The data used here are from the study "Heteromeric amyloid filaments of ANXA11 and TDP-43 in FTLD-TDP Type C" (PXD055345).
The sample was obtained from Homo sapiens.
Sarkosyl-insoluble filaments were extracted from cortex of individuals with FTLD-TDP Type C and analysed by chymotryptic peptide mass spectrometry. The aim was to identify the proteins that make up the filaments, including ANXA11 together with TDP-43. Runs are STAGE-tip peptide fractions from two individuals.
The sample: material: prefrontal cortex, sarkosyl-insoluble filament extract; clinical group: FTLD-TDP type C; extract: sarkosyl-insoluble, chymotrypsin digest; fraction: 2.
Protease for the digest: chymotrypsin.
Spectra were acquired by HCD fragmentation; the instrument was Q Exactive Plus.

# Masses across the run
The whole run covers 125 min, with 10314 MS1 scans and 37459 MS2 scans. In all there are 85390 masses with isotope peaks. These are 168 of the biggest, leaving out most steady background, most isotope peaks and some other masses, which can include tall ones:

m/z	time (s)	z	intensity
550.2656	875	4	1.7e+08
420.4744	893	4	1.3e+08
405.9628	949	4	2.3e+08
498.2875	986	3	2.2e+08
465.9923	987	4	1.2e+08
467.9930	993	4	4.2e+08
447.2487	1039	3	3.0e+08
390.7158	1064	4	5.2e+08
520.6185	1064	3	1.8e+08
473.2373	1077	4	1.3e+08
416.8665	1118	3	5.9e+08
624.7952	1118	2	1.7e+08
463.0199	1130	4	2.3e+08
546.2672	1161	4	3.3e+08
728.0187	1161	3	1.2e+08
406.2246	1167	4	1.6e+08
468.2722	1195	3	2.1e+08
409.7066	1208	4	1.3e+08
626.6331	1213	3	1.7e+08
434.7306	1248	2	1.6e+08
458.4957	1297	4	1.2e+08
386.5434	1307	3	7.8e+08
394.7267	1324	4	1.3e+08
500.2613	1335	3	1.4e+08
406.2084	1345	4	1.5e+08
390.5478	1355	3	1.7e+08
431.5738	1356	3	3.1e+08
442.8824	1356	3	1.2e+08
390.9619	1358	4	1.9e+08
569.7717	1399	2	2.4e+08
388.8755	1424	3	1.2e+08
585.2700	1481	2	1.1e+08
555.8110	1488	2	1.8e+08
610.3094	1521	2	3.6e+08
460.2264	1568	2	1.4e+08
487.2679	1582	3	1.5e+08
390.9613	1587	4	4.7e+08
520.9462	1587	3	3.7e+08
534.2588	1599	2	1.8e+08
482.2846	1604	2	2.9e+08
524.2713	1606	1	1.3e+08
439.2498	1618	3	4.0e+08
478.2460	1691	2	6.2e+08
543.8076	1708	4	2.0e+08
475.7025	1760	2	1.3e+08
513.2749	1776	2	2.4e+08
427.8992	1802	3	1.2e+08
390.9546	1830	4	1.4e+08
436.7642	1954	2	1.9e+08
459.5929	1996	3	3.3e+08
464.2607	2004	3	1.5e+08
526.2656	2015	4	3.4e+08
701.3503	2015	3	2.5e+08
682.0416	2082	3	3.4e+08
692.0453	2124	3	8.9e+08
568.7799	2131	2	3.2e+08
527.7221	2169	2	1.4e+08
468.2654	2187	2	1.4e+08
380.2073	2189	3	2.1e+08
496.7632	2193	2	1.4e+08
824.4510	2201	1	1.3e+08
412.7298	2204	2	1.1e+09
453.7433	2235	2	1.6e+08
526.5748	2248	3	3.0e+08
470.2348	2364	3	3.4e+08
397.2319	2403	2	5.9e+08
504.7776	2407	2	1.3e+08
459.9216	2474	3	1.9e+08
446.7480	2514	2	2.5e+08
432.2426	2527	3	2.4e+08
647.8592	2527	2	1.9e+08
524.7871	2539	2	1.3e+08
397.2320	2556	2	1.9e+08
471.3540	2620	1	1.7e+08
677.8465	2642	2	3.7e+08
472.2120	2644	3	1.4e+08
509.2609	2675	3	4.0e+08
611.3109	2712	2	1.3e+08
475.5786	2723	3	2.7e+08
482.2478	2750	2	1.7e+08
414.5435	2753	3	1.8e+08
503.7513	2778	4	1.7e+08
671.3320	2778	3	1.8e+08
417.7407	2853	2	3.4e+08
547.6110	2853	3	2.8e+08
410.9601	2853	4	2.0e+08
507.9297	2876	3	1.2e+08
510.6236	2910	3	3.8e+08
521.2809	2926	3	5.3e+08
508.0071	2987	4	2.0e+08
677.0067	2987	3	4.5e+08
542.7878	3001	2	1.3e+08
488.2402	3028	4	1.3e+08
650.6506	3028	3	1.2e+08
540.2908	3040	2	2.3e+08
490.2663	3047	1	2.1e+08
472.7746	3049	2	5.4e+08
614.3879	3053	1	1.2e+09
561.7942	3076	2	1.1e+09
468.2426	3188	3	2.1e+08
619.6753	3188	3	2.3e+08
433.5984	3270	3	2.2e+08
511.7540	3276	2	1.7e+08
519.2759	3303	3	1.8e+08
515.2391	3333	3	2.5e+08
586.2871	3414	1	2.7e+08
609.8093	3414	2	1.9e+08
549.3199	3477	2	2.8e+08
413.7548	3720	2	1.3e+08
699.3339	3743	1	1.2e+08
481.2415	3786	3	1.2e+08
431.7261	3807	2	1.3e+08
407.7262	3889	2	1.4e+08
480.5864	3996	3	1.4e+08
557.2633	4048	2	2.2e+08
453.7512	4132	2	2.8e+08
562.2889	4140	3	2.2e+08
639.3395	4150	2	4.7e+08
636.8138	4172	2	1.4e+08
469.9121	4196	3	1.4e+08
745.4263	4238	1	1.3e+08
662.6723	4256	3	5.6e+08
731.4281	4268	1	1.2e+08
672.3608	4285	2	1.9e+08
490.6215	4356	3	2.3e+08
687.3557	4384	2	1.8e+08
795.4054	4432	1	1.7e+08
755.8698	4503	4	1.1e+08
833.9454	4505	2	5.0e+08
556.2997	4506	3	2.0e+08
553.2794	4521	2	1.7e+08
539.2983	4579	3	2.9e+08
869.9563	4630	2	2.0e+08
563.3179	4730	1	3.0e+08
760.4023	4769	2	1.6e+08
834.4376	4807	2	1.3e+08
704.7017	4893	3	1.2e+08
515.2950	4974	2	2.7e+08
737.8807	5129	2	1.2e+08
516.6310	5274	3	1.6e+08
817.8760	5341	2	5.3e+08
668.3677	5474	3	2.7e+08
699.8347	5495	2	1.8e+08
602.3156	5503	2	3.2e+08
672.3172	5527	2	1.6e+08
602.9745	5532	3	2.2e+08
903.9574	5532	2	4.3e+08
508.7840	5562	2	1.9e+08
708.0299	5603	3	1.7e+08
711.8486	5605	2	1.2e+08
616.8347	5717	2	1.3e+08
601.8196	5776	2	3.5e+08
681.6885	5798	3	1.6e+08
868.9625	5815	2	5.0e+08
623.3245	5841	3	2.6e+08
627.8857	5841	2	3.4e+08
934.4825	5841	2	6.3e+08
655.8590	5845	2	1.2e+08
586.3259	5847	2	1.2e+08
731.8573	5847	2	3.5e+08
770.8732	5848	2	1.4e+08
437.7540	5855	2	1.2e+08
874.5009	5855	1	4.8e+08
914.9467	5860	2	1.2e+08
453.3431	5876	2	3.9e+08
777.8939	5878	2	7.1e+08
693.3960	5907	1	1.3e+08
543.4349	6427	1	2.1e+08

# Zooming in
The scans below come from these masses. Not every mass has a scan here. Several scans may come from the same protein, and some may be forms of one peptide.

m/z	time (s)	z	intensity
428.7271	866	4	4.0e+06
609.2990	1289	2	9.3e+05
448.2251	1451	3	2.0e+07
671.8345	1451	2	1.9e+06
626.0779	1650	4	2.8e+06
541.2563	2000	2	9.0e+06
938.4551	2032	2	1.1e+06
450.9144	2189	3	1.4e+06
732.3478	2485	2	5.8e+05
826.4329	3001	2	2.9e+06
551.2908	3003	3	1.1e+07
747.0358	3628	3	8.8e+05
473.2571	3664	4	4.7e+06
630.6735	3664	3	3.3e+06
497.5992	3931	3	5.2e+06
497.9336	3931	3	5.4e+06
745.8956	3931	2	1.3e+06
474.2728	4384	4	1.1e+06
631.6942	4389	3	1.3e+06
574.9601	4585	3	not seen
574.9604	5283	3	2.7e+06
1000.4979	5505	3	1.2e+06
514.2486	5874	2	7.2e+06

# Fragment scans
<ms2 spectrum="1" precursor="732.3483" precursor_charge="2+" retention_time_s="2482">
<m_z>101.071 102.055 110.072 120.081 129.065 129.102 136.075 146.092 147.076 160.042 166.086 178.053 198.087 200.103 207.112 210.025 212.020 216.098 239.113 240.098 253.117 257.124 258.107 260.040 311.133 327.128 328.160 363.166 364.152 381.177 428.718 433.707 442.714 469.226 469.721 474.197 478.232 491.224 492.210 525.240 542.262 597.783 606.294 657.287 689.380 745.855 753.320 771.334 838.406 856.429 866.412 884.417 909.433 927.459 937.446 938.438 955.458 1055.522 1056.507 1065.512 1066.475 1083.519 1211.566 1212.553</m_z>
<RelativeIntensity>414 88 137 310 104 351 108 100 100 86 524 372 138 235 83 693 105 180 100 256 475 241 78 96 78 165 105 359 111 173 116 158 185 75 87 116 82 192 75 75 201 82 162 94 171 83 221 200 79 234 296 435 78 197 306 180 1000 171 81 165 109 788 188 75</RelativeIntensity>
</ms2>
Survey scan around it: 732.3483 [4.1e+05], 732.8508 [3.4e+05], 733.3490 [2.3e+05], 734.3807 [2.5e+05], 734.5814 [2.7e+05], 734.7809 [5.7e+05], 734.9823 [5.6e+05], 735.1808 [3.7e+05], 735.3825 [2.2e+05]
Peaks accounted for: [(166.086, "y1"), (253.117, "y2"), (381.177, "y3"), (258.107, "b2"), (542.262, "b4"), (657.287, "b5"), (771.334, "b6"), (884.417, "b7"), (442.714, "b7++"), (955.458, "b8"), (478.232, "b8++"), (1083.519, "b9"), (1211.566, "b10"), (606.294, "b10++"), (363.166, "y3-H2O"), (364.152, "y3-NH3"), (491.224, "y4-H2O"), (492.210, "y4-NH3"), (240.098, "b2-H2O"), (525.240, "b4-NH3"), (753.320, "b6-H2O"), (866.412, "b7-H2O"), (433.707, "b7-H2O++"), (937.446, "b8-H2O"), (938.438, "b8-NH3"), (469.226, "b8-H2O++"), (469.721, "b8-NH3++"), (1065.512, "b9-H2O"), (1066.475, "b9-NH3"), (597.783, "b10-NH3++"), (102.055, "a1"), (856.429, "a7"), (927.459, "a8"), (1055.522, "a9"), (198.087, "internal QS-H2O"), (200.103, "internal AQ"), (216.098, "internal QS"), (257.124, "internal QQ"), (328.160, "internal AQQ"), (101.071, "immonium Q"), (120.081, "immonium F")]
Match: EQQRDNLAQQSF
Confidence in the match: 0.99
Other possibilities: n/a
Source protein: Charged multivesicular body protein 5 (CHMP5, Q9NZZ3)

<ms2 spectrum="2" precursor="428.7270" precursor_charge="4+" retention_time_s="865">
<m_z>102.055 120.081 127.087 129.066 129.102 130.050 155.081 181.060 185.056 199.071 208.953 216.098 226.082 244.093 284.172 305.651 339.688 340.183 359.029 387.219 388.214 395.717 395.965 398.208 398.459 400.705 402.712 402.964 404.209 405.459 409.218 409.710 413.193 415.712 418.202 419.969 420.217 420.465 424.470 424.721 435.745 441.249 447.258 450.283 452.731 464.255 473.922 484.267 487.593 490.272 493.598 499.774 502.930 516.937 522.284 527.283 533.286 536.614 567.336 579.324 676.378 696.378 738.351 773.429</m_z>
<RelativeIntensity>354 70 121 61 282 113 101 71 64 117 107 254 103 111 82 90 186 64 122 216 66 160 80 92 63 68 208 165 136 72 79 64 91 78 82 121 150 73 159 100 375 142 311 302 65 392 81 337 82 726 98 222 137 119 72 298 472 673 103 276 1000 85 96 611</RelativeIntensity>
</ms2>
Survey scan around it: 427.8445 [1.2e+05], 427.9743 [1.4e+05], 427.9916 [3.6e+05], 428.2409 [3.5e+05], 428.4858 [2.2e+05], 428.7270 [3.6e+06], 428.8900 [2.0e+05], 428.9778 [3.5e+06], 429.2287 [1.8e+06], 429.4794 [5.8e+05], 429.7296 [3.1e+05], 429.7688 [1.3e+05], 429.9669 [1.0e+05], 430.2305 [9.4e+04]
Peaks accounted for: [(450.283, "y3"), (579.324, "y4"), (676.378, "y5"), (773.429, "y6"), (387.219, "y6++"), (435.745, "y7++"), (464.255, "y8++"), (499.774, "y9++"), (447.258, "y12+++"), (490.272, "y13+++"), (533.286, "y14+++"), (244.093, "b2"), (226.082, "b2-H2O"), (413.193, "b8-NH3++"), (216.098, "a2"), (424.470, "p-NH3++++"), (127.087, "internal GP-CO"), (129.066, "internal AG"), (155.081, "internal GP"), (102.055, "immonium E"), (120.081, "immonium F"), (424.721, "p-NH3++++ M+1")]
Match: NEEGRKAGPPPEKRF
Confidence in the match: 0.99
Other possibilities: n/a
Source protein: Heterogeneous nuclear ribonucleoprotein U-like protein 1 (HNRNPUL1, Q9BUJ2)

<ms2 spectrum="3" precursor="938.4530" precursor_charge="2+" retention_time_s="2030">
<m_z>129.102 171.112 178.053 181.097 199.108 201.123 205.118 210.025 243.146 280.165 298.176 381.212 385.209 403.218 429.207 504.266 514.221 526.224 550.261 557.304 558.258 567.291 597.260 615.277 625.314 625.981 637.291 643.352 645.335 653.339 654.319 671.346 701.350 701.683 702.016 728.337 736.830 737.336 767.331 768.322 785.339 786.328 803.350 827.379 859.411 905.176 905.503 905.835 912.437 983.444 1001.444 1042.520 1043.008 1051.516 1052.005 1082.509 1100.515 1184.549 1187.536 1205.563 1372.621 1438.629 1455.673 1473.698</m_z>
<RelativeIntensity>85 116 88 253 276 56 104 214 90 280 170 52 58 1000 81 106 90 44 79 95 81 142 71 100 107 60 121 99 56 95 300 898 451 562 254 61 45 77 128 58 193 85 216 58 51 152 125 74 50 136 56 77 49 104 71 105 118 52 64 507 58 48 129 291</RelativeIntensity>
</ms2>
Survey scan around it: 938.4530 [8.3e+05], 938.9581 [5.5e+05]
Peaks accounted for: [(205.118, "y2"), (403.218, "y4"), (504.266, "y5"), (1205.563, "y13"), (243.146, "b2"), (558.258, "b5"), (671.346, "b6"), (912.437, "b9"), (1184.549, "b12"), (1372.621, "b14"), (1473.698, "b15"), (737.336, "b15++"), (385.209, "y4-H2O"), (859.411, "y9-H2O"), (1187.536, "y13-H2O"), (653.339, "b6-H2O"), (654.319, "b6-NH3"), (1455.673, "b15-H2O"), (728.337, "b15-H2O++"), (827.379, "b17-H2O++"), (643.352, "a6"), (171.112, "internal TP-CO"), (181.097, "internal TP-H2O"), (199.108, "internal TP"), (201.123, "internal TV"), (280.165, "internal PTV-H2O"), (298.176, "internal PTV"), (429.207, "internal NSNI"), (514.221, "internal PGSSAN")]
Match: NKNSNIPGSSANTSTPTVS
Confidence in the match: 0.90
Other possibilities: n/a
Source protein: Heterogeneous nuclear ribonucleoprotein U-like protein 1 (HNRNPUL1, Q9BUJ2)

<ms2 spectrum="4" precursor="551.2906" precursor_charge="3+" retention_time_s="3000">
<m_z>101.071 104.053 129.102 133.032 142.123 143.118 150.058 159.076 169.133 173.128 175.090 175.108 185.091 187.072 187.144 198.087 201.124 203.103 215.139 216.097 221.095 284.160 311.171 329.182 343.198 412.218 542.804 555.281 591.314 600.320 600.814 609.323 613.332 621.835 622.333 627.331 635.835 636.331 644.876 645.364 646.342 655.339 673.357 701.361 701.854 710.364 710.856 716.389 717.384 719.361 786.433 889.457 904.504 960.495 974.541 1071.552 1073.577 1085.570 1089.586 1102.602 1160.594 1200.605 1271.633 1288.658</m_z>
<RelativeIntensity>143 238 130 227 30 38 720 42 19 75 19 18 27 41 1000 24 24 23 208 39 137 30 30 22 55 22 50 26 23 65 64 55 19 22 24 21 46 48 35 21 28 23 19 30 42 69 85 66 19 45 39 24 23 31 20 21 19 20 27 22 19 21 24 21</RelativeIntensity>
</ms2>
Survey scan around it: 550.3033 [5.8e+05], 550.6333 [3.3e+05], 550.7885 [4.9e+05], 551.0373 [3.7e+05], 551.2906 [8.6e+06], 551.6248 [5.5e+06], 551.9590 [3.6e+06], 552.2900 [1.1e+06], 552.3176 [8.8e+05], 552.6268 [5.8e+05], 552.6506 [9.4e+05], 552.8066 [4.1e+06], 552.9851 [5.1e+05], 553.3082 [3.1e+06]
Peaks accounted for: [(150.058, "y1"), (221.095, "y2"), (555.281, "y10++"), (655.339, "y12++"), (719.361, "y13++"), (215.139, "b2"), (343.198, "b3"), (786.433, "b7"), (716.389, "b13++"), (710.364, "y13-H2O++"), (710.856, "y13-NH3++"), (412.218, "b4-H2O"), (187.144, "a2"), (159.076, "internal DA-CO"), (173.128, "internal SL-CO"), (175.108, "internal TT-CO"), (185.091, "internal TT-H2O"), (187.072, "internal DA"), (198.087, "internal QS-H2O"), (201.124, "internal SL"), (203.103, "internal TT"), (216.097, "internal QS"), (311.171, "internal IQS-H2O"), (329.182, "internal IQS"), (101.071, "immonium Q"), (104.053, "immonium M")]
Match: TIQSLKDTKTTVDAM
Confidence in the match: 0.90
Other possibilities: n/a
Source protein: Charged multivesicular body protein 5 (CHMP5, Q9NZZ3)

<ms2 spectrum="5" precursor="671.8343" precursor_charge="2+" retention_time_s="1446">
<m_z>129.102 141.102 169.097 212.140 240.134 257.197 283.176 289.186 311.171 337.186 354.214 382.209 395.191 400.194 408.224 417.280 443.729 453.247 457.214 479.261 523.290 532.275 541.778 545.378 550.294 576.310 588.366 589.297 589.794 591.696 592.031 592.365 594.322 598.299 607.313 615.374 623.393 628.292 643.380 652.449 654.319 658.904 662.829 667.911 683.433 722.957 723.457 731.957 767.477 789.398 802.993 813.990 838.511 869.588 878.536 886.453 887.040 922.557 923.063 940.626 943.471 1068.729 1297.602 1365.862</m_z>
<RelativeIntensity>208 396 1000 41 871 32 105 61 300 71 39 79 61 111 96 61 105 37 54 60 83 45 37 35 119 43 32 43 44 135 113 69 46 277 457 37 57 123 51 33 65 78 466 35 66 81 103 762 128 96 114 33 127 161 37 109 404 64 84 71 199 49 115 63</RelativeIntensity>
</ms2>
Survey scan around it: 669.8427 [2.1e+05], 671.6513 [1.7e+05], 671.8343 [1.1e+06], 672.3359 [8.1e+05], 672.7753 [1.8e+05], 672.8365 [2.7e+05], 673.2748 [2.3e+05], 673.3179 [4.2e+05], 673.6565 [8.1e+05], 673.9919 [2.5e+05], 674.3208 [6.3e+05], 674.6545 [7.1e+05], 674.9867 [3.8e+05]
Peaks accounted for: [(789.398, "y8"), (886.453, "y9"), (443.729, "y9++"), (943.471, "y10"), (550.294, "y11++"), (607.313, "y12++"), (400.194, "b3"), (457.214, "b4"), (532.275, "b10++"), (589.297, "b12++"), (541.778, "y11-NH3++"), (662.829, "p-H2O++"), (589.794, "b12++ M+1")]
Match: ENRGPPGGNR(me2)GGF
Confidence in the match: 0.85
Other possibilities: n/a
Source protein: Heterogeneous nuclear ribonucleoprotein U-like protein 1 (HNRNPUL1, Q9BUJ2)

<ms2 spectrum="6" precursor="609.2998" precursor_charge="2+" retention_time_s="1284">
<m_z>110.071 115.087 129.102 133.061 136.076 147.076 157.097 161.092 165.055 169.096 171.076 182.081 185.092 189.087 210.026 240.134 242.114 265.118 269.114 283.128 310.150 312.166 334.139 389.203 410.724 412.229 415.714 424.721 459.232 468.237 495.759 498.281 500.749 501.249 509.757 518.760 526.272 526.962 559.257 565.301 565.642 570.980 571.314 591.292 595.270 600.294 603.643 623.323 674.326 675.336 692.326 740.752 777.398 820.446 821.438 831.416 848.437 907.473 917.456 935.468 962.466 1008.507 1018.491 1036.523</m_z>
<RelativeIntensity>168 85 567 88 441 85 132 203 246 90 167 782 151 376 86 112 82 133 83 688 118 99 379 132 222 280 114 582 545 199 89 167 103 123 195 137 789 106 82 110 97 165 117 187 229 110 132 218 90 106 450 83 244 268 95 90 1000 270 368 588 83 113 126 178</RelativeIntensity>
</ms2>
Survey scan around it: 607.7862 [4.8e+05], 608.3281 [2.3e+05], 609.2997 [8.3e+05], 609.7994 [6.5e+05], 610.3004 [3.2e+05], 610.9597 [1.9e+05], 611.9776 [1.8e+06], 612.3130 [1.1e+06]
Peaks accounted for: [(182.081, "y1"), (283.128, "y2"), (595.270, "y6"), (692.326, "y7"), (962.466, "y9"), (185.092, "b2"), (412.229, "b4"), (526.272, "b5"), (623.323, "b6"), (312.166, "b6++"), (777.398, "b8"), (389.203, "b8++"), (848.437, "b9"), (424.721, "b9++"), (935.468, "b10"), (468.237, "b10++"), (1036.523, "b11"), (518.760, "b11++"), (265.118, "y2-H2O"), (831.416, "b9-NH3"), (415.714, "b9-H2O++"), (917.456, "b10-H2O"), (459.232, "b10-H2O++"), (509.757, "b11-H2O++"), (157.097, "a2"), (498.281, "a5"), (820.446, "a9"), (907.473, "a10"), (600.294, "p-H2O++"), (161.092, "internal ST-CO"), (169.096, "internal PA"), (171.076, "internal ST-H2O"), (189.087, "internal ST"), (136.076, "immonium Y")]
Match: SPARNPPGASTY
Confidence in the match: 0.99
Other possibilities: n/a
Source protein: Heterogeneous nuclear ribonucleoprotein U-like protein 1 (HNRNPUL1, Q9BUJ2)

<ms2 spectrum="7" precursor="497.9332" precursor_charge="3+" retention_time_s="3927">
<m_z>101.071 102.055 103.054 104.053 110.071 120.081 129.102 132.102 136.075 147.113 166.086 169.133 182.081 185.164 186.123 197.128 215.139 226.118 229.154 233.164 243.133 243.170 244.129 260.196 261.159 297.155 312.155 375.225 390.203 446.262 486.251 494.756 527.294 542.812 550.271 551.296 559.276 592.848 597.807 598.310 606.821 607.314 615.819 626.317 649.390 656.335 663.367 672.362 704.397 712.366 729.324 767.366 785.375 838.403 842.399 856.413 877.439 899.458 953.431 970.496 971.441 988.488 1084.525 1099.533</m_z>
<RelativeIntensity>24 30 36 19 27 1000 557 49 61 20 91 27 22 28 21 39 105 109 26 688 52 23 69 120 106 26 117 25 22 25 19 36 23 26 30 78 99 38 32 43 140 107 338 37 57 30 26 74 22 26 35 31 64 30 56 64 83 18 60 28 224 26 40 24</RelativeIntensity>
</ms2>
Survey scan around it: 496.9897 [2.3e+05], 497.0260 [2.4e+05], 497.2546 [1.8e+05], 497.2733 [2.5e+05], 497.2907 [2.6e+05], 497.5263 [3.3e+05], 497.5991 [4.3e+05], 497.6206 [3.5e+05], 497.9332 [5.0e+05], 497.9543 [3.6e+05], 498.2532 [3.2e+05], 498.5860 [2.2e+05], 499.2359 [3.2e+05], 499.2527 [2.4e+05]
Peaks accounted for: [(132.102, "y1"), (260.196, "y2"), (375.225, "y3"), (446.262, "y4"), (494.756, "y8++"), (551.296, "y9++"), (615.819, "y10++"), (672.362, "y11++"), (261.159, "b2"), (390.203, "b3"), (243.170, "y2-NH3"), (970.496, "y8-H2O"), (899.458, "b7-NH3"), (1099.533, "b9-NH3"), (550.271, "b9-NH3++"), (233.164, "a2"), (215.139, "internal IE-CO"), (243.133, "internal IE"), (244.129, "internal DK"), (527.294, "internal ELQR"), (101.071, "immonium Q"), (102.055, "immonium E"), (120.081, "immonium F")]
Match: FIELQREEADKL picked at isotope +1
Confidence in the match: 0.99
Other possibilities: n/a
Source protein: Heterogeneous nuclear ribonucleoprotein U-like protein 1 (HNRNPUL1, Q9BUJ2)

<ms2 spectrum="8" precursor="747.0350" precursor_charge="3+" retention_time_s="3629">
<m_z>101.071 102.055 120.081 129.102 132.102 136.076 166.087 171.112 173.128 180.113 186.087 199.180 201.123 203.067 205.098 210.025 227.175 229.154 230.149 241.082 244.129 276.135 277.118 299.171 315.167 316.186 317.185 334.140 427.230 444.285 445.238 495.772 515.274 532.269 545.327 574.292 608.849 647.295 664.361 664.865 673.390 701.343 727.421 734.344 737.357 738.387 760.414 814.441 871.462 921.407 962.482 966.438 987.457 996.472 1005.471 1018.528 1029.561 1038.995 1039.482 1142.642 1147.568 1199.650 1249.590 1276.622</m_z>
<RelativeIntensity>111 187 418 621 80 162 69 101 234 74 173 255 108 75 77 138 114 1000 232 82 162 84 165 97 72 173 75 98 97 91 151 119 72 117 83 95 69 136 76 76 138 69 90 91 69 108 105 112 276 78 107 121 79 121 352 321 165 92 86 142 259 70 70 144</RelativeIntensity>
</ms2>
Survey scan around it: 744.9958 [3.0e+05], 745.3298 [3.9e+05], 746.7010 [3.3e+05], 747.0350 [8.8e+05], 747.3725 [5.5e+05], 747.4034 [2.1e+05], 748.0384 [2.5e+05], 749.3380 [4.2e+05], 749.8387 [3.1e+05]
Peaks accounted for: [(132.102, "y1"), (229.154, "y2"), (316.186, "y3"), (444.285, "y4"), (545.327, "y5"), (673.390, "y7"), (760.414, "y8"), (962.482, "y10"), (227.175, "b2"), (727.421, "b6"), (814.441, "b7"), (871.462, "b8"), (1018.528, "b9"), (1147.568, "b10"), (574.292, "b10++"), (1276.622, "b11"), (1005.471, "b19++"), (427.230, "b8-H2O++"), (996.472, "b19-H2O++"), (199.180, "a2"), (203.067, "internal SD"), (205.098, "internal GF"), (230.149, "internal TK"), (277.118, "internal FE"), (299.171, "internal TKS-H2O"), (317.185, "internal TKS"), (334.140, "internal GFE"), (102.055, "immonium E"), (120.081, "immonium F")]
Match: LLERTNSGFEESDSGATKSPL picked at isotope +1
Confidence in the match: 0.99
Other possibilities: n/a
Source protein: Serine/threonine-protein phosphatase 6 regulatory ankyrin repeat subunit B (ANKRD44, Q8N8A2)

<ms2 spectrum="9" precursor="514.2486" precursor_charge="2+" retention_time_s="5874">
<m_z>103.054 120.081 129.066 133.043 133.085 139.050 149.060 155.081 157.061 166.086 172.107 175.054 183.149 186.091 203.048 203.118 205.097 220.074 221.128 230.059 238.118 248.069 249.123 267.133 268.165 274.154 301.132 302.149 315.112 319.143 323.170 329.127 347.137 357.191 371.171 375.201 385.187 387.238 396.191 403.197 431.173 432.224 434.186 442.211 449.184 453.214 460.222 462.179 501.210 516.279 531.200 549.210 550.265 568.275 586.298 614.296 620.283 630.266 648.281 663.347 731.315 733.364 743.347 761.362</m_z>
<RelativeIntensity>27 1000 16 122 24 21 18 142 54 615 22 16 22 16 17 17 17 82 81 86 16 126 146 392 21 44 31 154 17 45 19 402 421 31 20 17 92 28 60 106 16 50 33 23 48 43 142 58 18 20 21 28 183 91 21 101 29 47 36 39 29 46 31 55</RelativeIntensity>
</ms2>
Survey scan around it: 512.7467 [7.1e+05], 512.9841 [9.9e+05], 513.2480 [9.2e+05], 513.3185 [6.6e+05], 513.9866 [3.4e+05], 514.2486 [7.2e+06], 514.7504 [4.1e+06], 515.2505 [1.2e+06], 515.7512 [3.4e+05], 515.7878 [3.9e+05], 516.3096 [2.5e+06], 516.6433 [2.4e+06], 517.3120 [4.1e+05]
Peaks accounted for: [(166.086, "y1"), (267.133, "y2"), (568.275, "y5"), (248.069, "b2"), (347.137, "b3"), (460.222, "b4"), (614.296, "b6"), (761.362, "b7"), (249.123, "y2-H2O"), (396.191, "y3-H2O"), (453.214, "y4-H2O"), (550.265, "y5-H2O"), (663.347, "y6-H2O"), (230.059, "b2-H2O"), (329.127, "b3-H2O"), (442.211, "b4-H2O"), (743.347, "b7-H2O"), (133.043, "a1"), (220.074, "a2"), (319.143, "a3"), (432.224, "a4"), (586.298, "a6"), (733.364, "a7"), (155.081, "internal PG"), (205.097, "internal GF"), (268.165, "internal LPG"), (302.149, "internal PGF"), (403.197, "internal PGFT"), (120.081, "immonium F")]
Match: C(cam)SVLPGFTF
Confidence in the match: 0.99
Other possibilities: n/a
Source protein: Heterogeneous nuclear ribonucleoprotein U-like protein 1 (HNRNPUL1, Q9BUJ2)

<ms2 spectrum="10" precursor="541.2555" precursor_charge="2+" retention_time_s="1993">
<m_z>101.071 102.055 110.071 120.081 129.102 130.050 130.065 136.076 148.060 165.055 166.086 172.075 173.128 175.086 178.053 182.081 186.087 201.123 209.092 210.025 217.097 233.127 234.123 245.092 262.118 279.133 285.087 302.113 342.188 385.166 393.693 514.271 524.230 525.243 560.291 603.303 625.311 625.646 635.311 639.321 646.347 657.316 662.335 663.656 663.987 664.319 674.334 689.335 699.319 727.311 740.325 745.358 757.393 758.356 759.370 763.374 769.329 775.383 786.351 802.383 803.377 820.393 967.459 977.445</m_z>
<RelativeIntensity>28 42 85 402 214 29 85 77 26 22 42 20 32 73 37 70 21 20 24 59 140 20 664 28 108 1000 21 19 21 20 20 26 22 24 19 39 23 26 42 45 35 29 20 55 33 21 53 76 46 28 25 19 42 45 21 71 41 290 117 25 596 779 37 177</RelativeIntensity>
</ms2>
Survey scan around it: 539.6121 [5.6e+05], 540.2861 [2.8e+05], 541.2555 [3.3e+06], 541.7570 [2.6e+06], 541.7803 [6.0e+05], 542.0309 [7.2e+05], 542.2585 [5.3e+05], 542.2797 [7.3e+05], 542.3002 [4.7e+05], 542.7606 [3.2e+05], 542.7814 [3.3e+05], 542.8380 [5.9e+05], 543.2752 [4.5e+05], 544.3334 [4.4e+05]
Peaks accounted for: [(182.081, "y1"), (279.133, "y2"), (635.311, "y5"), (763.374, "y6"), (820.393, "y7"), (967.459, "y8"), (262.118, "b2"), (603.303, "b5"), (674.334, "b6"), (803.377, "b7"), (745.358, "y6-H2O"), (802.383, "y7-H2O"), (245.092, "b2-NH3"), (302.113, "b3-NH3"), (657.316, "b6-NH3"), (786.351, "b7-NH3"), (234.123, "a2"), (775.383, "a7"), (186.087, "internal GQ"), (342.188, "internal GQR"), (101.071, "immonium Q"), (102.055, "immonium E"), (120.081, "immonium F"), (136.076, "immonium Y")]
Match: NFGQRAEPY
Confidence in the match: 0.99
Other possibilities: n/a
Source protein: Heterogeneous nuclear ribonucleoprotein U-like protein 1 (HNRNPUL1, Q9BUJ2)

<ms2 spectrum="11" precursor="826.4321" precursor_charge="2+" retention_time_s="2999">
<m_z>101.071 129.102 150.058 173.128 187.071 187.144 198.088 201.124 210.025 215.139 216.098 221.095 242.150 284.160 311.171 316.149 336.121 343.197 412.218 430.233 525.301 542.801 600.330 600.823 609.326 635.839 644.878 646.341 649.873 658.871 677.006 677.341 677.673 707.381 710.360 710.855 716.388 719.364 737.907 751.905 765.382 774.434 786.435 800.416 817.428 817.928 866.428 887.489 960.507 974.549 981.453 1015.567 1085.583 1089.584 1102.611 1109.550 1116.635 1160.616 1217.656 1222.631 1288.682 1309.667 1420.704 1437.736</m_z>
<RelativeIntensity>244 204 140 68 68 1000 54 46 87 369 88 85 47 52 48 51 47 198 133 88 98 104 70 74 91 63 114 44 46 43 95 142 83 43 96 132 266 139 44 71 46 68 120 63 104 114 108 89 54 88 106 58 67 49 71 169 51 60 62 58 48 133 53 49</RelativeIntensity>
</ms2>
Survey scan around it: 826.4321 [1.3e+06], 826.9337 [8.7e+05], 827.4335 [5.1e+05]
Same neutral mass as scan 4, at another charge and at about the same time. Shared peaks include that scan's b2, b3, b7, b13++, y1, y2 and y13++.
Peaks accounted for: [(150.058, "y1"), (221.095, "y2"), (336.121, "y3"), (765.382, "y7"), (866.428, "y8"), (981.453, "y9"), (1109.550, "y10"), (1222.631, "y11"), (1309.667, "y12"), (1437.736, "y13"), (719.364, "y13++"), (215.139, "b2"), (343.197, "b3"), (430.233, "b4"), (786.435, "b7"), (887.489, "b8"), (1015.567, "b9"), (1116.635, "b10"), (658.871, "b12++"), (716.388, "b13++"), (751.905, "b14++"), (1420.704, "y13-NH3"), (710.360, "y13-H2O++"), (710.855, "y13-NH3++"), (412.218, "b4-H2O"), (525.301, "b5-H2O"), (600.330, "b11-H2O++"), (600.823, "b11-NH3++"), (649.873, "b12-H2O++"), (707.381, "b13-H2O++"), (187.144, "a2"), (817.428, "p-H2O++"), (817.928, "p-NH3++"), (173.128, "internal SL-CO"), (187.071, "internal DA"), (198.088, "internal QS-H2O"), (201.124, "internal SL"), (216.098, "internal QS"), (242.150, "internal IQ"), (316.149, "internal TVD"), (101.071, "immonium Q")]
Match: TIQSLKDTKTTVDAM
Confidence in the match: 0.99
Other possibilities: n/a
Source protein: Charged multivesicular body protein 5 (CHMP5, Q9NZZ3)

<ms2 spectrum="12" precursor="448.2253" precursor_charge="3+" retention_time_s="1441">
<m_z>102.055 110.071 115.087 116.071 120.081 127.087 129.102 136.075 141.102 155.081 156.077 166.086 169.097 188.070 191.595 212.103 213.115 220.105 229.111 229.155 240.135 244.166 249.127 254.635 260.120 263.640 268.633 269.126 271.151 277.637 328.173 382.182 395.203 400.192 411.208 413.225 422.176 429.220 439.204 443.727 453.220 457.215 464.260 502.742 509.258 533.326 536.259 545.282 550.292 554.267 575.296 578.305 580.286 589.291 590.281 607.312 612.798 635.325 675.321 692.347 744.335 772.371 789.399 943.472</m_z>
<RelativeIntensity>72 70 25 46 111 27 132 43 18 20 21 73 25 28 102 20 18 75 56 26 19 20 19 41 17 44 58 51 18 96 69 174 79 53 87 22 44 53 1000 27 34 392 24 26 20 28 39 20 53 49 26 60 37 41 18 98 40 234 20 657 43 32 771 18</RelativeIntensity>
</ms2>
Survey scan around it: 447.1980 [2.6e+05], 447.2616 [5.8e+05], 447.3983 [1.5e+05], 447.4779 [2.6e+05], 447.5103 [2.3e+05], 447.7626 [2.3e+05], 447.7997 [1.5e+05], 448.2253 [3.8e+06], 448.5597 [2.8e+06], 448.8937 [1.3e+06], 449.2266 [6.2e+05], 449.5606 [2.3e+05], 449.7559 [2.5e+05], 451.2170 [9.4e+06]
Same neutral mass as scan 5, in a different charge state and at about the same time. The peaks in common include that scan's b3, b4, b12++, y8, y9++, y10, y11++ and y12++.
Peaks accounted for: [(166.086, "y1"), (464.260, "y4"), (578.305, "y5"), (635.325, "y6"), (692.347, "y7"), (789.399, "y8"), (395.203, "y8++"), (443.727, "y9++"), (943.472, "y10"), (550.292, "y11++"), (607.312, "y12++"), (400.192, "b3"), (457.215, "b4"), (229.111, "b4++"), (554.267, "b5"), (277.637, "b5++"), (589.291, "b12++"), (675.321, "y7-NH3"), (772.371, "y8-NH3"), (382.182, "b3-H2O"), (191.595, "b3-H2O++"), (439.204, "b4-H2O"), (220.105, "b4-H2O++"), (536.259, "b5-H2O"), (268.633, "b5-H2O++"), (269.126, "b5-NH3++"), (580.286, "b12-H2O++"), (102.055, "a1"), (429.220, "a4"), (127.087, "internal GP-CO"), (155.081, "internal GP"), (212.103, "internal PGG"), (271.151, "internal NR"), (328.173, "internal NRG"), (413.225, "internal GGNR(me2)"), (120.081, "immonium F")]
Match: ENRGPPGGNR(me2)GGF
Confidence in the match: 0.85
Other possibilities: n/a
Source protein: Heterogeneous nuclear ribonucleoprotein U-like protein 1 (HNRNPUL1, Q9BUJ2)

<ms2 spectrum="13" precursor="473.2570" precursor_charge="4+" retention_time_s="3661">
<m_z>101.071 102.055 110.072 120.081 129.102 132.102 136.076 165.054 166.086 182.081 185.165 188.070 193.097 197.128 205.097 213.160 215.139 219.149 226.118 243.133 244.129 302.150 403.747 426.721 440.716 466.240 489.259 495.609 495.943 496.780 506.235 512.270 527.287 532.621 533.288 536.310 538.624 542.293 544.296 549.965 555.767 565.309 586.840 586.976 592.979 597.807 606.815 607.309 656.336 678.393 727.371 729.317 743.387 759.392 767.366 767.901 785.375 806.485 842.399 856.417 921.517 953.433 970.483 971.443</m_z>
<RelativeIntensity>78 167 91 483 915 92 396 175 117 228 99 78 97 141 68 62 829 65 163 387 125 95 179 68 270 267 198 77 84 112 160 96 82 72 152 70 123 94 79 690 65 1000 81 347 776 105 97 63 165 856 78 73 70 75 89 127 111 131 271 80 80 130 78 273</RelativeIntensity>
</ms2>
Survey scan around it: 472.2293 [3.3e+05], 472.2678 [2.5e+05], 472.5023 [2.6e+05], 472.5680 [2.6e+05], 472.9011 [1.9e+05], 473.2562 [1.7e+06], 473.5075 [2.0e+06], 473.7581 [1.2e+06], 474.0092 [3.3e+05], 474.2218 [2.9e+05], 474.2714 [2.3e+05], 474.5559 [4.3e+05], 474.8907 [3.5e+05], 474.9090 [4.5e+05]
Peaks accounted for: [(182.081, "y1"), (466.240, "y3"), (565.309, "y4"), (678.393, "y5"), (806.485, "y6"), (403.747, "y6++"), (921.517, "y7"), (496.780, "y8++"), (767.901, "y12++"), (512.270, "y12+++"), (549.965, "y13+++"), (592.979, "y14+++"), (243.133, "b2"), (606.815, "b10++"), (759.392, "y12-NH3++"), (597.807, "b10-H2O++"), (215.139, "a2"), (185.165, "internal LV-CO"), (213.160, "internal LV"), (244.129, "internal DK"), (101.071, "immonium Q"), (102.055, "immonium E"), (136.076, "immonium Y")]
Match: IELQREEADKLVRQY
Confidence in the match: 0.99
Other possibilities: n/a
Source protein: Heterogeneous nuclear ribonucleoprotein U-like protein 1 (HNRNPUL1, Q9BUJ2)

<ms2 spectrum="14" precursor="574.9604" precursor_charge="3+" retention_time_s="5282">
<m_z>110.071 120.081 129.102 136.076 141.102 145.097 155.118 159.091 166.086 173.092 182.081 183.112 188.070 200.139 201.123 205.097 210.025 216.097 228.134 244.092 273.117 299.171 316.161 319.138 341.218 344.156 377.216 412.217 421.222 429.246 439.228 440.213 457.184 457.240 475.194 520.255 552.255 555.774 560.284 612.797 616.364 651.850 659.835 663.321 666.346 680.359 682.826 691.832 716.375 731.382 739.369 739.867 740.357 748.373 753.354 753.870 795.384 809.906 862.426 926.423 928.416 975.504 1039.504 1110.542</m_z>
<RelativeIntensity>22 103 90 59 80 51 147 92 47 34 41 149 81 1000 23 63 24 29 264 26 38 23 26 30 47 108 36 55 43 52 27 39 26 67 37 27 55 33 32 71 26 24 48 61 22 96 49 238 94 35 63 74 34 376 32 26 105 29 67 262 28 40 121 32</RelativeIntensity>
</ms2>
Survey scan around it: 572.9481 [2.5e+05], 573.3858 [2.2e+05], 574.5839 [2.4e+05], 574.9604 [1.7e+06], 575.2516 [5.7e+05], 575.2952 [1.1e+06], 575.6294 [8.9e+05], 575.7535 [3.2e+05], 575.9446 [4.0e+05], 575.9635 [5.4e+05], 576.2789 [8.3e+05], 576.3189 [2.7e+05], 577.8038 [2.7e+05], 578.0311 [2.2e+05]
Peaks accounted for: [(421.222, "y3"), (680.359, "y5"), (795.384, "y6"), (926.423, "y7"), (1039.504, "y8"), (520.255, "y8++"), (1110.542, "y9"), (555.774, "y9++"), (612.797, "y10++"), (663.321, "y11++"), (691.832, "y12++"), (748.373, "y13++"), (228.134, "b2"), (341.218, "b3"), (201.123, "y2-CH4SO"), (731.382, "y6-CH4SO"), (862.426, "y7-CH4SO"), (975.504, "y8-CH4SO"), (659.835, "y12-CH4SO++"), (682.826, "y12-H2O++"), (716.375, "y13-CH4SO++"), (739.369, "y13-H2O++"), (739.867, "y13-NH3++"), (200.139, "a2"), (216.097, "internal TN"), (273.117, "internal GTN"), (299.171, "internal NAI"), (344.156, "internal GTNA")]
Match: NILGTNAIMDKMRVM(ox)
Confidence in the match: 0.75
Other possibilities: NILGTNAIMDKM(ox)RVM, 0.20
Positional isomers that this scan does not fully resolve.
Source protein: Heterogeneous nuclear ribonucleoprotein U-like protein 1 (HNRNPUL1, Q9BUJ2)

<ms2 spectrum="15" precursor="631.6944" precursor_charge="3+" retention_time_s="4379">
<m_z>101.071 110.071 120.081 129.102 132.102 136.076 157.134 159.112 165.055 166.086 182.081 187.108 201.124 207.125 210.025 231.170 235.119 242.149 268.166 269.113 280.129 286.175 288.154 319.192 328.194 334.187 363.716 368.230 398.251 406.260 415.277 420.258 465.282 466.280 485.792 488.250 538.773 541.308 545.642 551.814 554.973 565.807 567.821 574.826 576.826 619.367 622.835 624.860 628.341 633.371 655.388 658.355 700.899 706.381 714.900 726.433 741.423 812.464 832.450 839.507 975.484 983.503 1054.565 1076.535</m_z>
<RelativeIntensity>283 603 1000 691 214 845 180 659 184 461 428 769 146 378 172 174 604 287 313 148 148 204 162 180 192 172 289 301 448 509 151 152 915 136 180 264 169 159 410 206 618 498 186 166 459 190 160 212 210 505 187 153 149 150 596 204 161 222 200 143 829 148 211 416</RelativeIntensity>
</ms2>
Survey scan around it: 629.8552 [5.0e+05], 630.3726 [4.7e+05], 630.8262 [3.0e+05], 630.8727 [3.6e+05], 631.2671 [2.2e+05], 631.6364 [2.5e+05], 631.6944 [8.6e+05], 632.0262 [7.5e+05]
Peaks accounted for: [(132.102, "y1"), (231.170, "y2"), (368.230, "y3"), (465.282, "y4"), (628.341, "y5"), (741.423, "y6"), (812.464, "y7"), (1054.565, "y10"), (398.251, "b3"), (655.388, "b5"), (328.194, "b5++"), (726.433, "b6"), (363.716, "b6++"), (839.507, "b7"), (420.258, "b7++"), (541.308, "b10++"), (576.826, "b11++"), (633.371, "b12++"), (714.900, "b13++"), (319.192, "b5-H2O++"), (567.821, "b11-H2O++"), (624.860, "b12-NH3++"), (706.381, "b13-NH3++"), (242.149, "internal ALG"), (334.187, "internal PHV"), (101.071, "immonium Q"), (110.071, "immonium H"), (136.076, "immonium Y")]
Match: RIQKEALGGQALYPHVL
Confidence in the match: 0.99
Other possibilities: n/a
Source protein: Heterogeneous nuclear ribonucleoprotein U-like protein 1 (HNRNPUL1, Q9BUJ2)

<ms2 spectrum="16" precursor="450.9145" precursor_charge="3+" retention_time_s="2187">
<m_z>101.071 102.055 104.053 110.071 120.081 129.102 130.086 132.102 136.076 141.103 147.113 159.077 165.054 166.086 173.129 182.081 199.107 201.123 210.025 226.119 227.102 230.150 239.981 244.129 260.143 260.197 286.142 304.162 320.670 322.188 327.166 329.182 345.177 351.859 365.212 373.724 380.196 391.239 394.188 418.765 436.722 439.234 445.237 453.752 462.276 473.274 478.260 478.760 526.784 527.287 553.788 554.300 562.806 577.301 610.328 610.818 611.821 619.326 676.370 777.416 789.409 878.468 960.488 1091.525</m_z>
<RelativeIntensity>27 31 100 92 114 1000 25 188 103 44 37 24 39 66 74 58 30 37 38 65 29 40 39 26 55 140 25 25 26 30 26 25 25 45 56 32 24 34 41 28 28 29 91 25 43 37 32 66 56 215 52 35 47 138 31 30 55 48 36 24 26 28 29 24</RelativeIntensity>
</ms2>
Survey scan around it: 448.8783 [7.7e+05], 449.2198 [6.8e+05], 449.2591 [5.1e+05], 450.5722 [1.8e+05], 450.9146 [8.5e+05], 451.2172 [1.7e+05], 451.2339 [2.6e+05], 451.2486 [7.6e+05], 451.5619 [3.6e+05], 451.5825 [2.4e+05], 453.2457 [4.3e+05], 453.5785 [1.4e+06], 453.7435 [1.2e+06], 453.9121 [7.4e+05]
Peaks accounted for: [(132.102, "y1"), (260.197, "y2"), (391.239, "y3"), (462.276, "y4"), (577.301, "y5"), (676.370, "y6"), (777.416, "y7"), (878.468, "y8"), (554.300, "y10++"), (611.821, "y11++"), (244.129, "b2"), (345.177, "b3"), (473.274, "b4"), (445.237, "b8++"), (960.488, "b9"), (1091.525, "b10"), (610.328, "b11++"), (226.119, "b2-H2O"), (227.102, "b2-NH3"), (327.166, "b3-H2O"), (329.182, "b6-H2O++"), (436.722, "b8-NH3++"), (286.142, "internal VDA"), (104.053, "immonium M")]
Match: KDTKTTVDAMKL
Confidence in the match: 0.99
Other possibilities: n/a
Source protein: Charged multivesicular body protein 5 (CHMP5, Q9NZZ3)

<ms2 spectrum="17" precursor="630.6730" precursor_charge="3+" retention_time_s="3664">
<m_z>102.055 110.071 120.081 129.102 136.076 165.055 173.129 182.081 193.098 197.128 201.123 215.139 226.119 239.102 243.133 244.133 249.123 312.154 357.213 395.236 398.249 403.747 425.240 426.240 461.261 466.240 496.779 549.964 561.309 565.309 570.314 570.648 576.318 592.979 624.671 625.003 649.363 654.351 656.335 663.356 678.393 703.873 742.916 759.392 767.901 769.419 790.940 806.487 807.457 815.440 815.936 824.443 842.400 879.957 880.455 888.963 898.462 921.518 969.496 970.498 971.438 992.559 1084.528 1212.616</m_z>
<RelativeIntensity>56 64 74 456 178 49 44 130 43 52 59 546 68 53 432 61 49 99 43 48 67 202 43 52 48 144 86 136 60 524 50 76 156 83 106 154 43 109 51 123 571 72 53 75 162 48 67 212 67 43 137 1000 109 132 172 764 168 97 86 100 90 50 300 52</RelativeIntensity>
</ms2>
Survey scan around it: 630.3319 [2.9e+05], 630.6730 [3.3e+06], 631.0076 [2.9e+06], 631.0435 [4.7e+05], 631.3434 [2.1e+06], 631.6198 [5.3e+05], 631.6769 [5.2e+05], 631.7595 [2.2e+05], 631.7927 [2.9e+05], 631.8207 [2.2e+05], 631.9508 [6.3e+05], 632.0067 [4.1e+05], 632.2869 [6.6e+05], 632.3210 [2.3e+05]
The same neutral mass as scan 13, at another charge and at about the same time. The peaks in common include that scan's y5, y6, y6++, y7, y8++, y12++, y13+++ and y14+++.
Peaks accounted for: [(182.081, "y1"), (466.240, "y3"), (565.309, "y4"), (678.393, "y5"), (806.487, "y6"), (403.747, "y6++"), (921.518, "y7"), (461.261, "y7++"), (992.559, "y8"), (496.779, "y8++"), (703.873, "y11++"), (767.901, "y12++"), (824.443, "y13++"), (549.964, "y13+++"), (888.963, "y14++"), (592.979, "y14+++"), (243.133, "b2"), (769.419, "b6"), (898.462, "b7"), (969.496, "b8"), (1084.528, "b9"), (1212.616, "b10"), (663.356, "b11++"), (790.940, "b13++"), (395.236, "y6-NH3++"), (759.392, "y12-NH3++"), (815.440, "y13-H2O++"), (815.936, "y13-NH3++"), (879.957, "y14-H2O++"), (880.455, "b7-H2O"), (654.351, "b11-H2O++"), (215.139, "a2"), (624.671, "p-H2O+++"), (625.003, "p-NH3+++"), (357.213, "internal DKL"), (398.249, "internal LQR"), (102.055, "immonium E"), (136.076, "immonium Y"), (970.498, "b8 M+1")]
Match: IELQREEADKLVRQY
Confidence in the match: 0.99
Other possibilities: n/a
Source protein: Heterogeneous nuclear ribonucleoprotein U-like protein 1 (HNRNPUL1, Q9BUJ2)

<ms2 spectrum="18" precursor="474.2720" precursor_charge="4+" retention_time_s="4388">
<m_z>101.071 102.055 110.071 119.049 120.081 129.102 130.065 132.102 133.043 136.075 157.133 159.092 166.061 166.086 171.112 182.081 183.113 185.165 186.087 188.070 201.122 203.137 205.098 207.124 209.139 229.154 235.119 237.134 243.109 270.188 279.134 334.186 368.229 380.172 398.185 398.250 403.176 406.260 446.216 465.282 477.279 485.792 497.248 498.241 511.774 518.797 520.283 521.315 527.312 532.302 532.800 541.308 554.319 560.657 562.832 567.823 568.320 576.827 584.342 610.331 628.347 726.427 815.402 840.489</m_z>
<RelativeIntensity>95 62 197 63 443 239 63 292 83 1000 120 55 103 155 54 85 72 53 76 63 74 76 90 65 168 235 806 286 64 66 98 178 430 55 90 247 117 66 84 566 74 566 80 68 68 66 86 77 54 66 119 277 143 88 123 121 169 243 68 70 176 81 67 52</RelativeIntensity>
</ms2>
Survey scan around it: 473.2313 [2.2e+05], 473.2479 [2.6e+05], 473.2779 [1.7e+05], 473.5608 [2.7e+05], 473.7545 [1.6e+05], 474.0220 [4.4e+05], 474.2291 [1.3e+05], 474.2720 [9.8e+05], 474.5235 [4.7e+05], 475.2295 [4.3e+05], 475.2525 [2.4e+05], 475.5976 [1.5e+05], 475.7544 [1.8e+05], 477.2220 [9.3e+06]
Peaks accounted for: [(132.102, "y1"), (368.229, "y3"), (465.282, "y4"), (628.347, "y5"), (398.250, "b3"), (726.427, "b6"), (477.279, "b9++"), (541.308, "b10++"), (576.827, "b11++"), (532.302, "b10-H2O++"), (532.800, "b10-NH3++"), (567.823, "b11-H2O++"), (568.320, "b11-NH3++"), (171.112, "internal LG"), (186.087, "internal GQ"), (207.124, "internal PH-CO"), (209.139, "internal HV-CO"), (235.119, "internal PH"), (237.134, "internal HV"), (243.109, "internal GGQ"), (334.186, "internal PHV"), (398.185, "internal YPH"), (497.248, "internal YPHV"), (101.071, "immonium Q"), (102.055, "immonium E"), (110.071, "immonium H"), (136.075, "immonium Y")]
Match: RIQKEALGGQALYPHVL picked at isotope +1
Confidence in the match: 0.99
Other possibilities: n/a
Source protein: Heterogeneous nuclear ribonucleoprotein U-like protein 1 (HNRNPUL1, Q9BUJ2)

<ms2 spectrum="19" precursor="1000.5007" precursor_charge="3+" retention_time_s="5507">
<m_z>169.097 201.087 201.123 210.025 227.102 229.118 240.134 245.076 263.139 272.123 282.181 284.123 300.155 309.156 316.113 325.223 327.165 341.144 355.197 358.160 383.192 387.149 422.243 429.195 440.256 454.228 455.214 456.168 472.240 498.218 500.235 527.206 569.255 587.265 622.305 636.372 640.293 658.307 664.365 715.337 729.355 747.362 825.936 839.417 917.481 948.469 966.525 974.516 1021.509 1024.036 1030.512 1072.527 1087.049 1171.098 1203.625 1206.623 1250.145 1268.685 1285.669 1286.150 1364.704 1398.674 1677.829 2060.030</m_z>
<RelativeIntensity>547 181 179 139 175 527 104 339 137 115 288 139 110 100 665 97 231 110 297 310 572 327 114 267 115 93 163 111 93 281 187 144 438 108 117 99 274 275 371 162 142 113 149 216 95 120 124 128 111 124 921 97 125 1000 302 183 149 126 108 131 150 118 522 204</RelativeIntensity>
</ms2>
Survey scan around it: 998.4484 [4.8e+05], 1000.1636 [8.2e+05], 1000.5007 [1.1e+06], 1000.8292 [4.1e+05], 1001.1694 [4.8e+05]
Peaks accounted for: [(622.305, "y5"), (1021.509, "y9"), (1364.704, "y12"), (1677.829, "y15"), (839.417, "y15++"), (917.481, "y17++"), (2060.030, "y19"), (1030.512, "y19++"), (1087.049, "y20++"), (1171.098, "y22++"), (1206.623, "y23++"), (1250.145, "y24++"), (1285.669, "y25++"), (229.118, "b2"), (358.160, "b3"), (429.195, "b4"), (500.235, "b5"), (587.265, "b6"), (658.307, "b7"), (569.255, "b6-H2O"), (640.293, "b7-H2O"), (1286.150, "b26-H2O++"), (201.123, "a2"), (472.240, "a5"), (169.097, "internal AP"), (201.087, "internal EA"), (227.102, "internal PE"), (240.134, "internal APA"), (245.076, "internal DE"), (272.123, "internal EAA"), (282.181, "internal PAI"), (284.123, "internal PEG"), (316.113, "internal DEA"), (327.165, "internal ASAP"), (355.197, "internal GVPT"), (383.192, "internal PEGV"), (387.149, "internal DEAA")]
Match: LDEAASAPAIPEGVPTDTKNKDGVLVDEF picked at isotope +1
Confidence in the match: 0.90
Other possibilities: n/a
Source protein: Charged multivesicular body protein 5 (CHMP5, Q9NZZ3)

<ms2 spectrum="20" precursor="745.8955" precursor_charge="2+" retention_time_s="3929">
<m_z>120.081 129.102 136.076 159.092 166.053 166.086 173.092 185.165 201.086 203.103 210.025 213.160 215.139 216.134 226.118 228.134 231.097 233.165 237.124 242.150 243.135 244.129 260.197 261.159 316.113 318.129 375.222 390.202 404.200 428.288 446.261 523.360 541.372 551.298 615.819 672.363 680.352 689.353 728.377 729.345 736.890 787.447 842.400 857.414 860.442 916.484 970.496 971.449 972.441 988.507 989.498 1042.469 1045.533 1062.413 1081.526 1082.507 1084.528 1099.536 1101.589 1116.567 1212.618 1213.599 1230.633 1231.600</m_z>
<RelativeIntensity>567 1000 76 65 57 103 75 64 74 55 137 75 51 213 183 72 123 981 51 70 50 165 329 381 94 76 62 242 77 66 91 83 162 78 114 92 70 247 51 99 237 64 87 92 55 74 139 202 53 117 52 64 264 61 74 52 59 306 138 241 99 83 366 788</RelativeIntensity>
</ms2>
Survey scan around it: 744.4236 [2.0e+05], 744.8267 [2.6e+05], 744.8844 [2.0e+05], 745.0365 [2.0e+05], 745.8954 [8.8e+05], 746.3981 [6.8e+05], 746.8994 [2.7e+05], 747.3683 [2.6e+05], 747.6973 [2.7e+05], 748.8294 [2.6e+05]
Peaks accounted for: [(260.197, "y2"), (375.222, "y3"), (446.261, "y4"), (860.442, "y7"), (988.507, "y8"), (1101.589, "y9"), (551.298, "y9++"), (1230.633, "y10"), (615.819, "y10++"), (672.363, "y11++"), (261.159, "b2"), (390.202, "b3"), (787.447, "b6"), (916.484, "b7"), (1045.533, "b8"), (1116.567, "b9"), (1231.600, "b10"), (680.352, "b11++"), (970.496, "y8-H2O"), (1212.618, "y10-H2O"), (1099.536, "b9-NH3"), (233.165, "a2"), (736.890, "p-H2O++"), (173.092, "internal EA-CO"), (201.086, "internal EA"), (215.139, "internal IE-CO"), (216.134, "internal DK-CO"), (242.150, "internal LQ"), (243.135, "internal IE"), (244.129, "internal DK"), (316.113, "internal EAD"), (120.081, "immonium F")]
Match: FIELQREEADKL
Confidence in the match: 0.99
Other possibilities: n/a
Source protein: Heterogeneous nuclear ribonucleoprotein U-like protein 1 (HNRNPUL1, Q9BUJ2)

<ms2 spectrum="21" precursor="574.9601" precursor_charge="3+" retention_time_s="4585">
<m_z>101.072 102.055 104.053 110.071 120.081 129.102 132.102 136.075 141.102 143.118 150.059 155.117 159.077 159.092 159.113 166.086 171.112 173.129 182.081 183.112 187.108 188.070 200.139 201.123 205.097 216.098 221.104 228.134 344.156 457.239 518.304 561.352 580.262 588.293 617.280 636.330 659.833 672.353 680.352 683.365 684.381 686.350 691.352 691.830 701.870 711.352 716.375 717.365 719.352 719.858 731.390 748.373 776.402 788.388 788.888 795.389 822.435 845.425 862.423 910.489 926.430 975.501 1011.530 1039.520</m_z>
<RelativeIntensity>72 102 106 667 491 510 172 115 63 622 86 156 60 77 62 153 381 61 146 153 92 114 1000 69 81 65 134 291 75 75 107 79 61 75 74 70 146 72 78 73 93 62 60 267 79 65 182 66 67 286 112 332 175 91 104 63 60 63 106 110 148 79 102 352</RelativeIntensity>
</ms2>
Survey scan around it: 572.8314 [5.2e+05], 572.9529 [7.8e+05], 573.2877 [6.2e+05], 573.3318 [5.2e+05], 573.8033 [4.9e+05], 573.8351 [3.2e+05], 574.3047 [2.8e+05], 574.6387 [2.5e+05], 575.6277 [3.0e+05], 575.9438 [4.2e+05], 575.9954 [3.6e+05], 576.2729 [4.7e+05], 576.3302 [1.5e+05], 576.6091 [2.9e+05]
Peaks accounted for: [(150.059, "y1"), (680.352, "y5"), (795.389, "y6"), (926.430, "y7"), (1039.520, "y8"), (691.830, "y12++"), (748.373, "y13++"), (228.134, "b2"), (684.381, "b7"), (659.833, "b12++"), (731.390, "y6-CH4SO"), (716.375, "y13-CH4SO++"), (910.489, "b9-H2O"), (200.139, "a2"), (344.156, "internal GTNA"), (104.053, "immonium M")]
Match: NILGTNAIMDKM(ox)RVM
Confidence in the match: 0.98
Other possibilities: n/a
Source protein: Heterogeneous nuclear ribonucleoprotein U-like protein 1 (HNRNPUL1, Q9BUJ2)

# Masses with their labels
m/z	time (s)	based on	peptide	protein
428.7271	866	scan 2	NEEGRKAGPPPEKRF	HNRNPUL1
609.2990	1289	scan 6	SPARNPPGASTY	HNRNPUL1
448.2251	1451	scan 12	ENRGPPGGNR(me2)GGF	HNRNPUL1
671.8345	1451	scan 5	ENRGPPGGNR(me2)GGF	HNRNPUL1
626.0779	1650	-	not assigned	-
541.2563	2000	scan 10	NFGQRAEPY	HNRNPUL1
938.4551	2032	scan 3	NKNSNIPGSSANTSTPTVS	HNRNPUL1
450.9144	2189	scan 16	KDTKTTVDAMKL	CHMP5
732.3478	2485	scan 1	EQQRDNLAQQSF	CHMP5
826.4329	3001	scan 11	TIQSLKDTKTTVDAM	CHMP5
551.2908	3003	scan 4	TIQSLKDTKTTVDAM	CHMP5
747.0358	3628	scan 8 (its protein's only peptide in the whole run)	LLERTNSGFEESDSGATKSPL picked at isotope +1	ANKRD44 (rests on one peptide)
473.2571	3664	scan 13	IELQREEADKLVRQY	HNRNPUL1
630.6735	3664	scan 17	IELQREEADKLVRQY	HNRNPUL1
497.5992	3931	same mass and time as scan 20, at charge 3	FIELQREEADKL	HNRNPUL1
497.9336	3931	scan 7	FIELQREEADKL picked at isotope +1	HNRNPUL1
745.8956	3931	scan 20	FIELQREEADKL	HNRNPUL1
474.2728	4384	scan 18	RIQKEALGGQALYPHVL picked at isotope +1	HNRNPUL1
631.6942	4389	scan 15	RIQKEALGGQALYPHVL	HNRNPUL1
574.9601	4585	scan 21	NILGTNAIMDKM(ox)RVM	HNRNPUL1
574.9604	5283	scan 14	NILGTNAIMDKMRVM(ox) (site uncertain)	HNRNPUL1
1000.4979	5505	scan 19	LDEAASAPAIPEGVPTDTKNKDGVLVDEF picked at isotope +1	CHMP5
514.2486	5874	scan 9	C(cam)SVLPGFTF	HNRNPUL1

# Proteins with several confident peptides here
- Scans 1, 4, 11, 16 and 19: 4 peptides of Charged multivesicular body protein 5 (CHMP5, Q9NZZ3). These scans cover residues 76-87, 95-111 and 183-211 of its 219 residues.
- Scans 2, 3, 5, 6, 7, 9, 10, 12, 13, 14, 15, 17, 18, 20 and 21: 10 peptides of Heterogeneous nuclear ribonucleoprotein U-like protein 1 (HNRNPUL1, Q9BUJ2). These scans cover residues 357-373, 382-399, 451-465, 579-609, 630-642 and 718-748 of its 856 residues.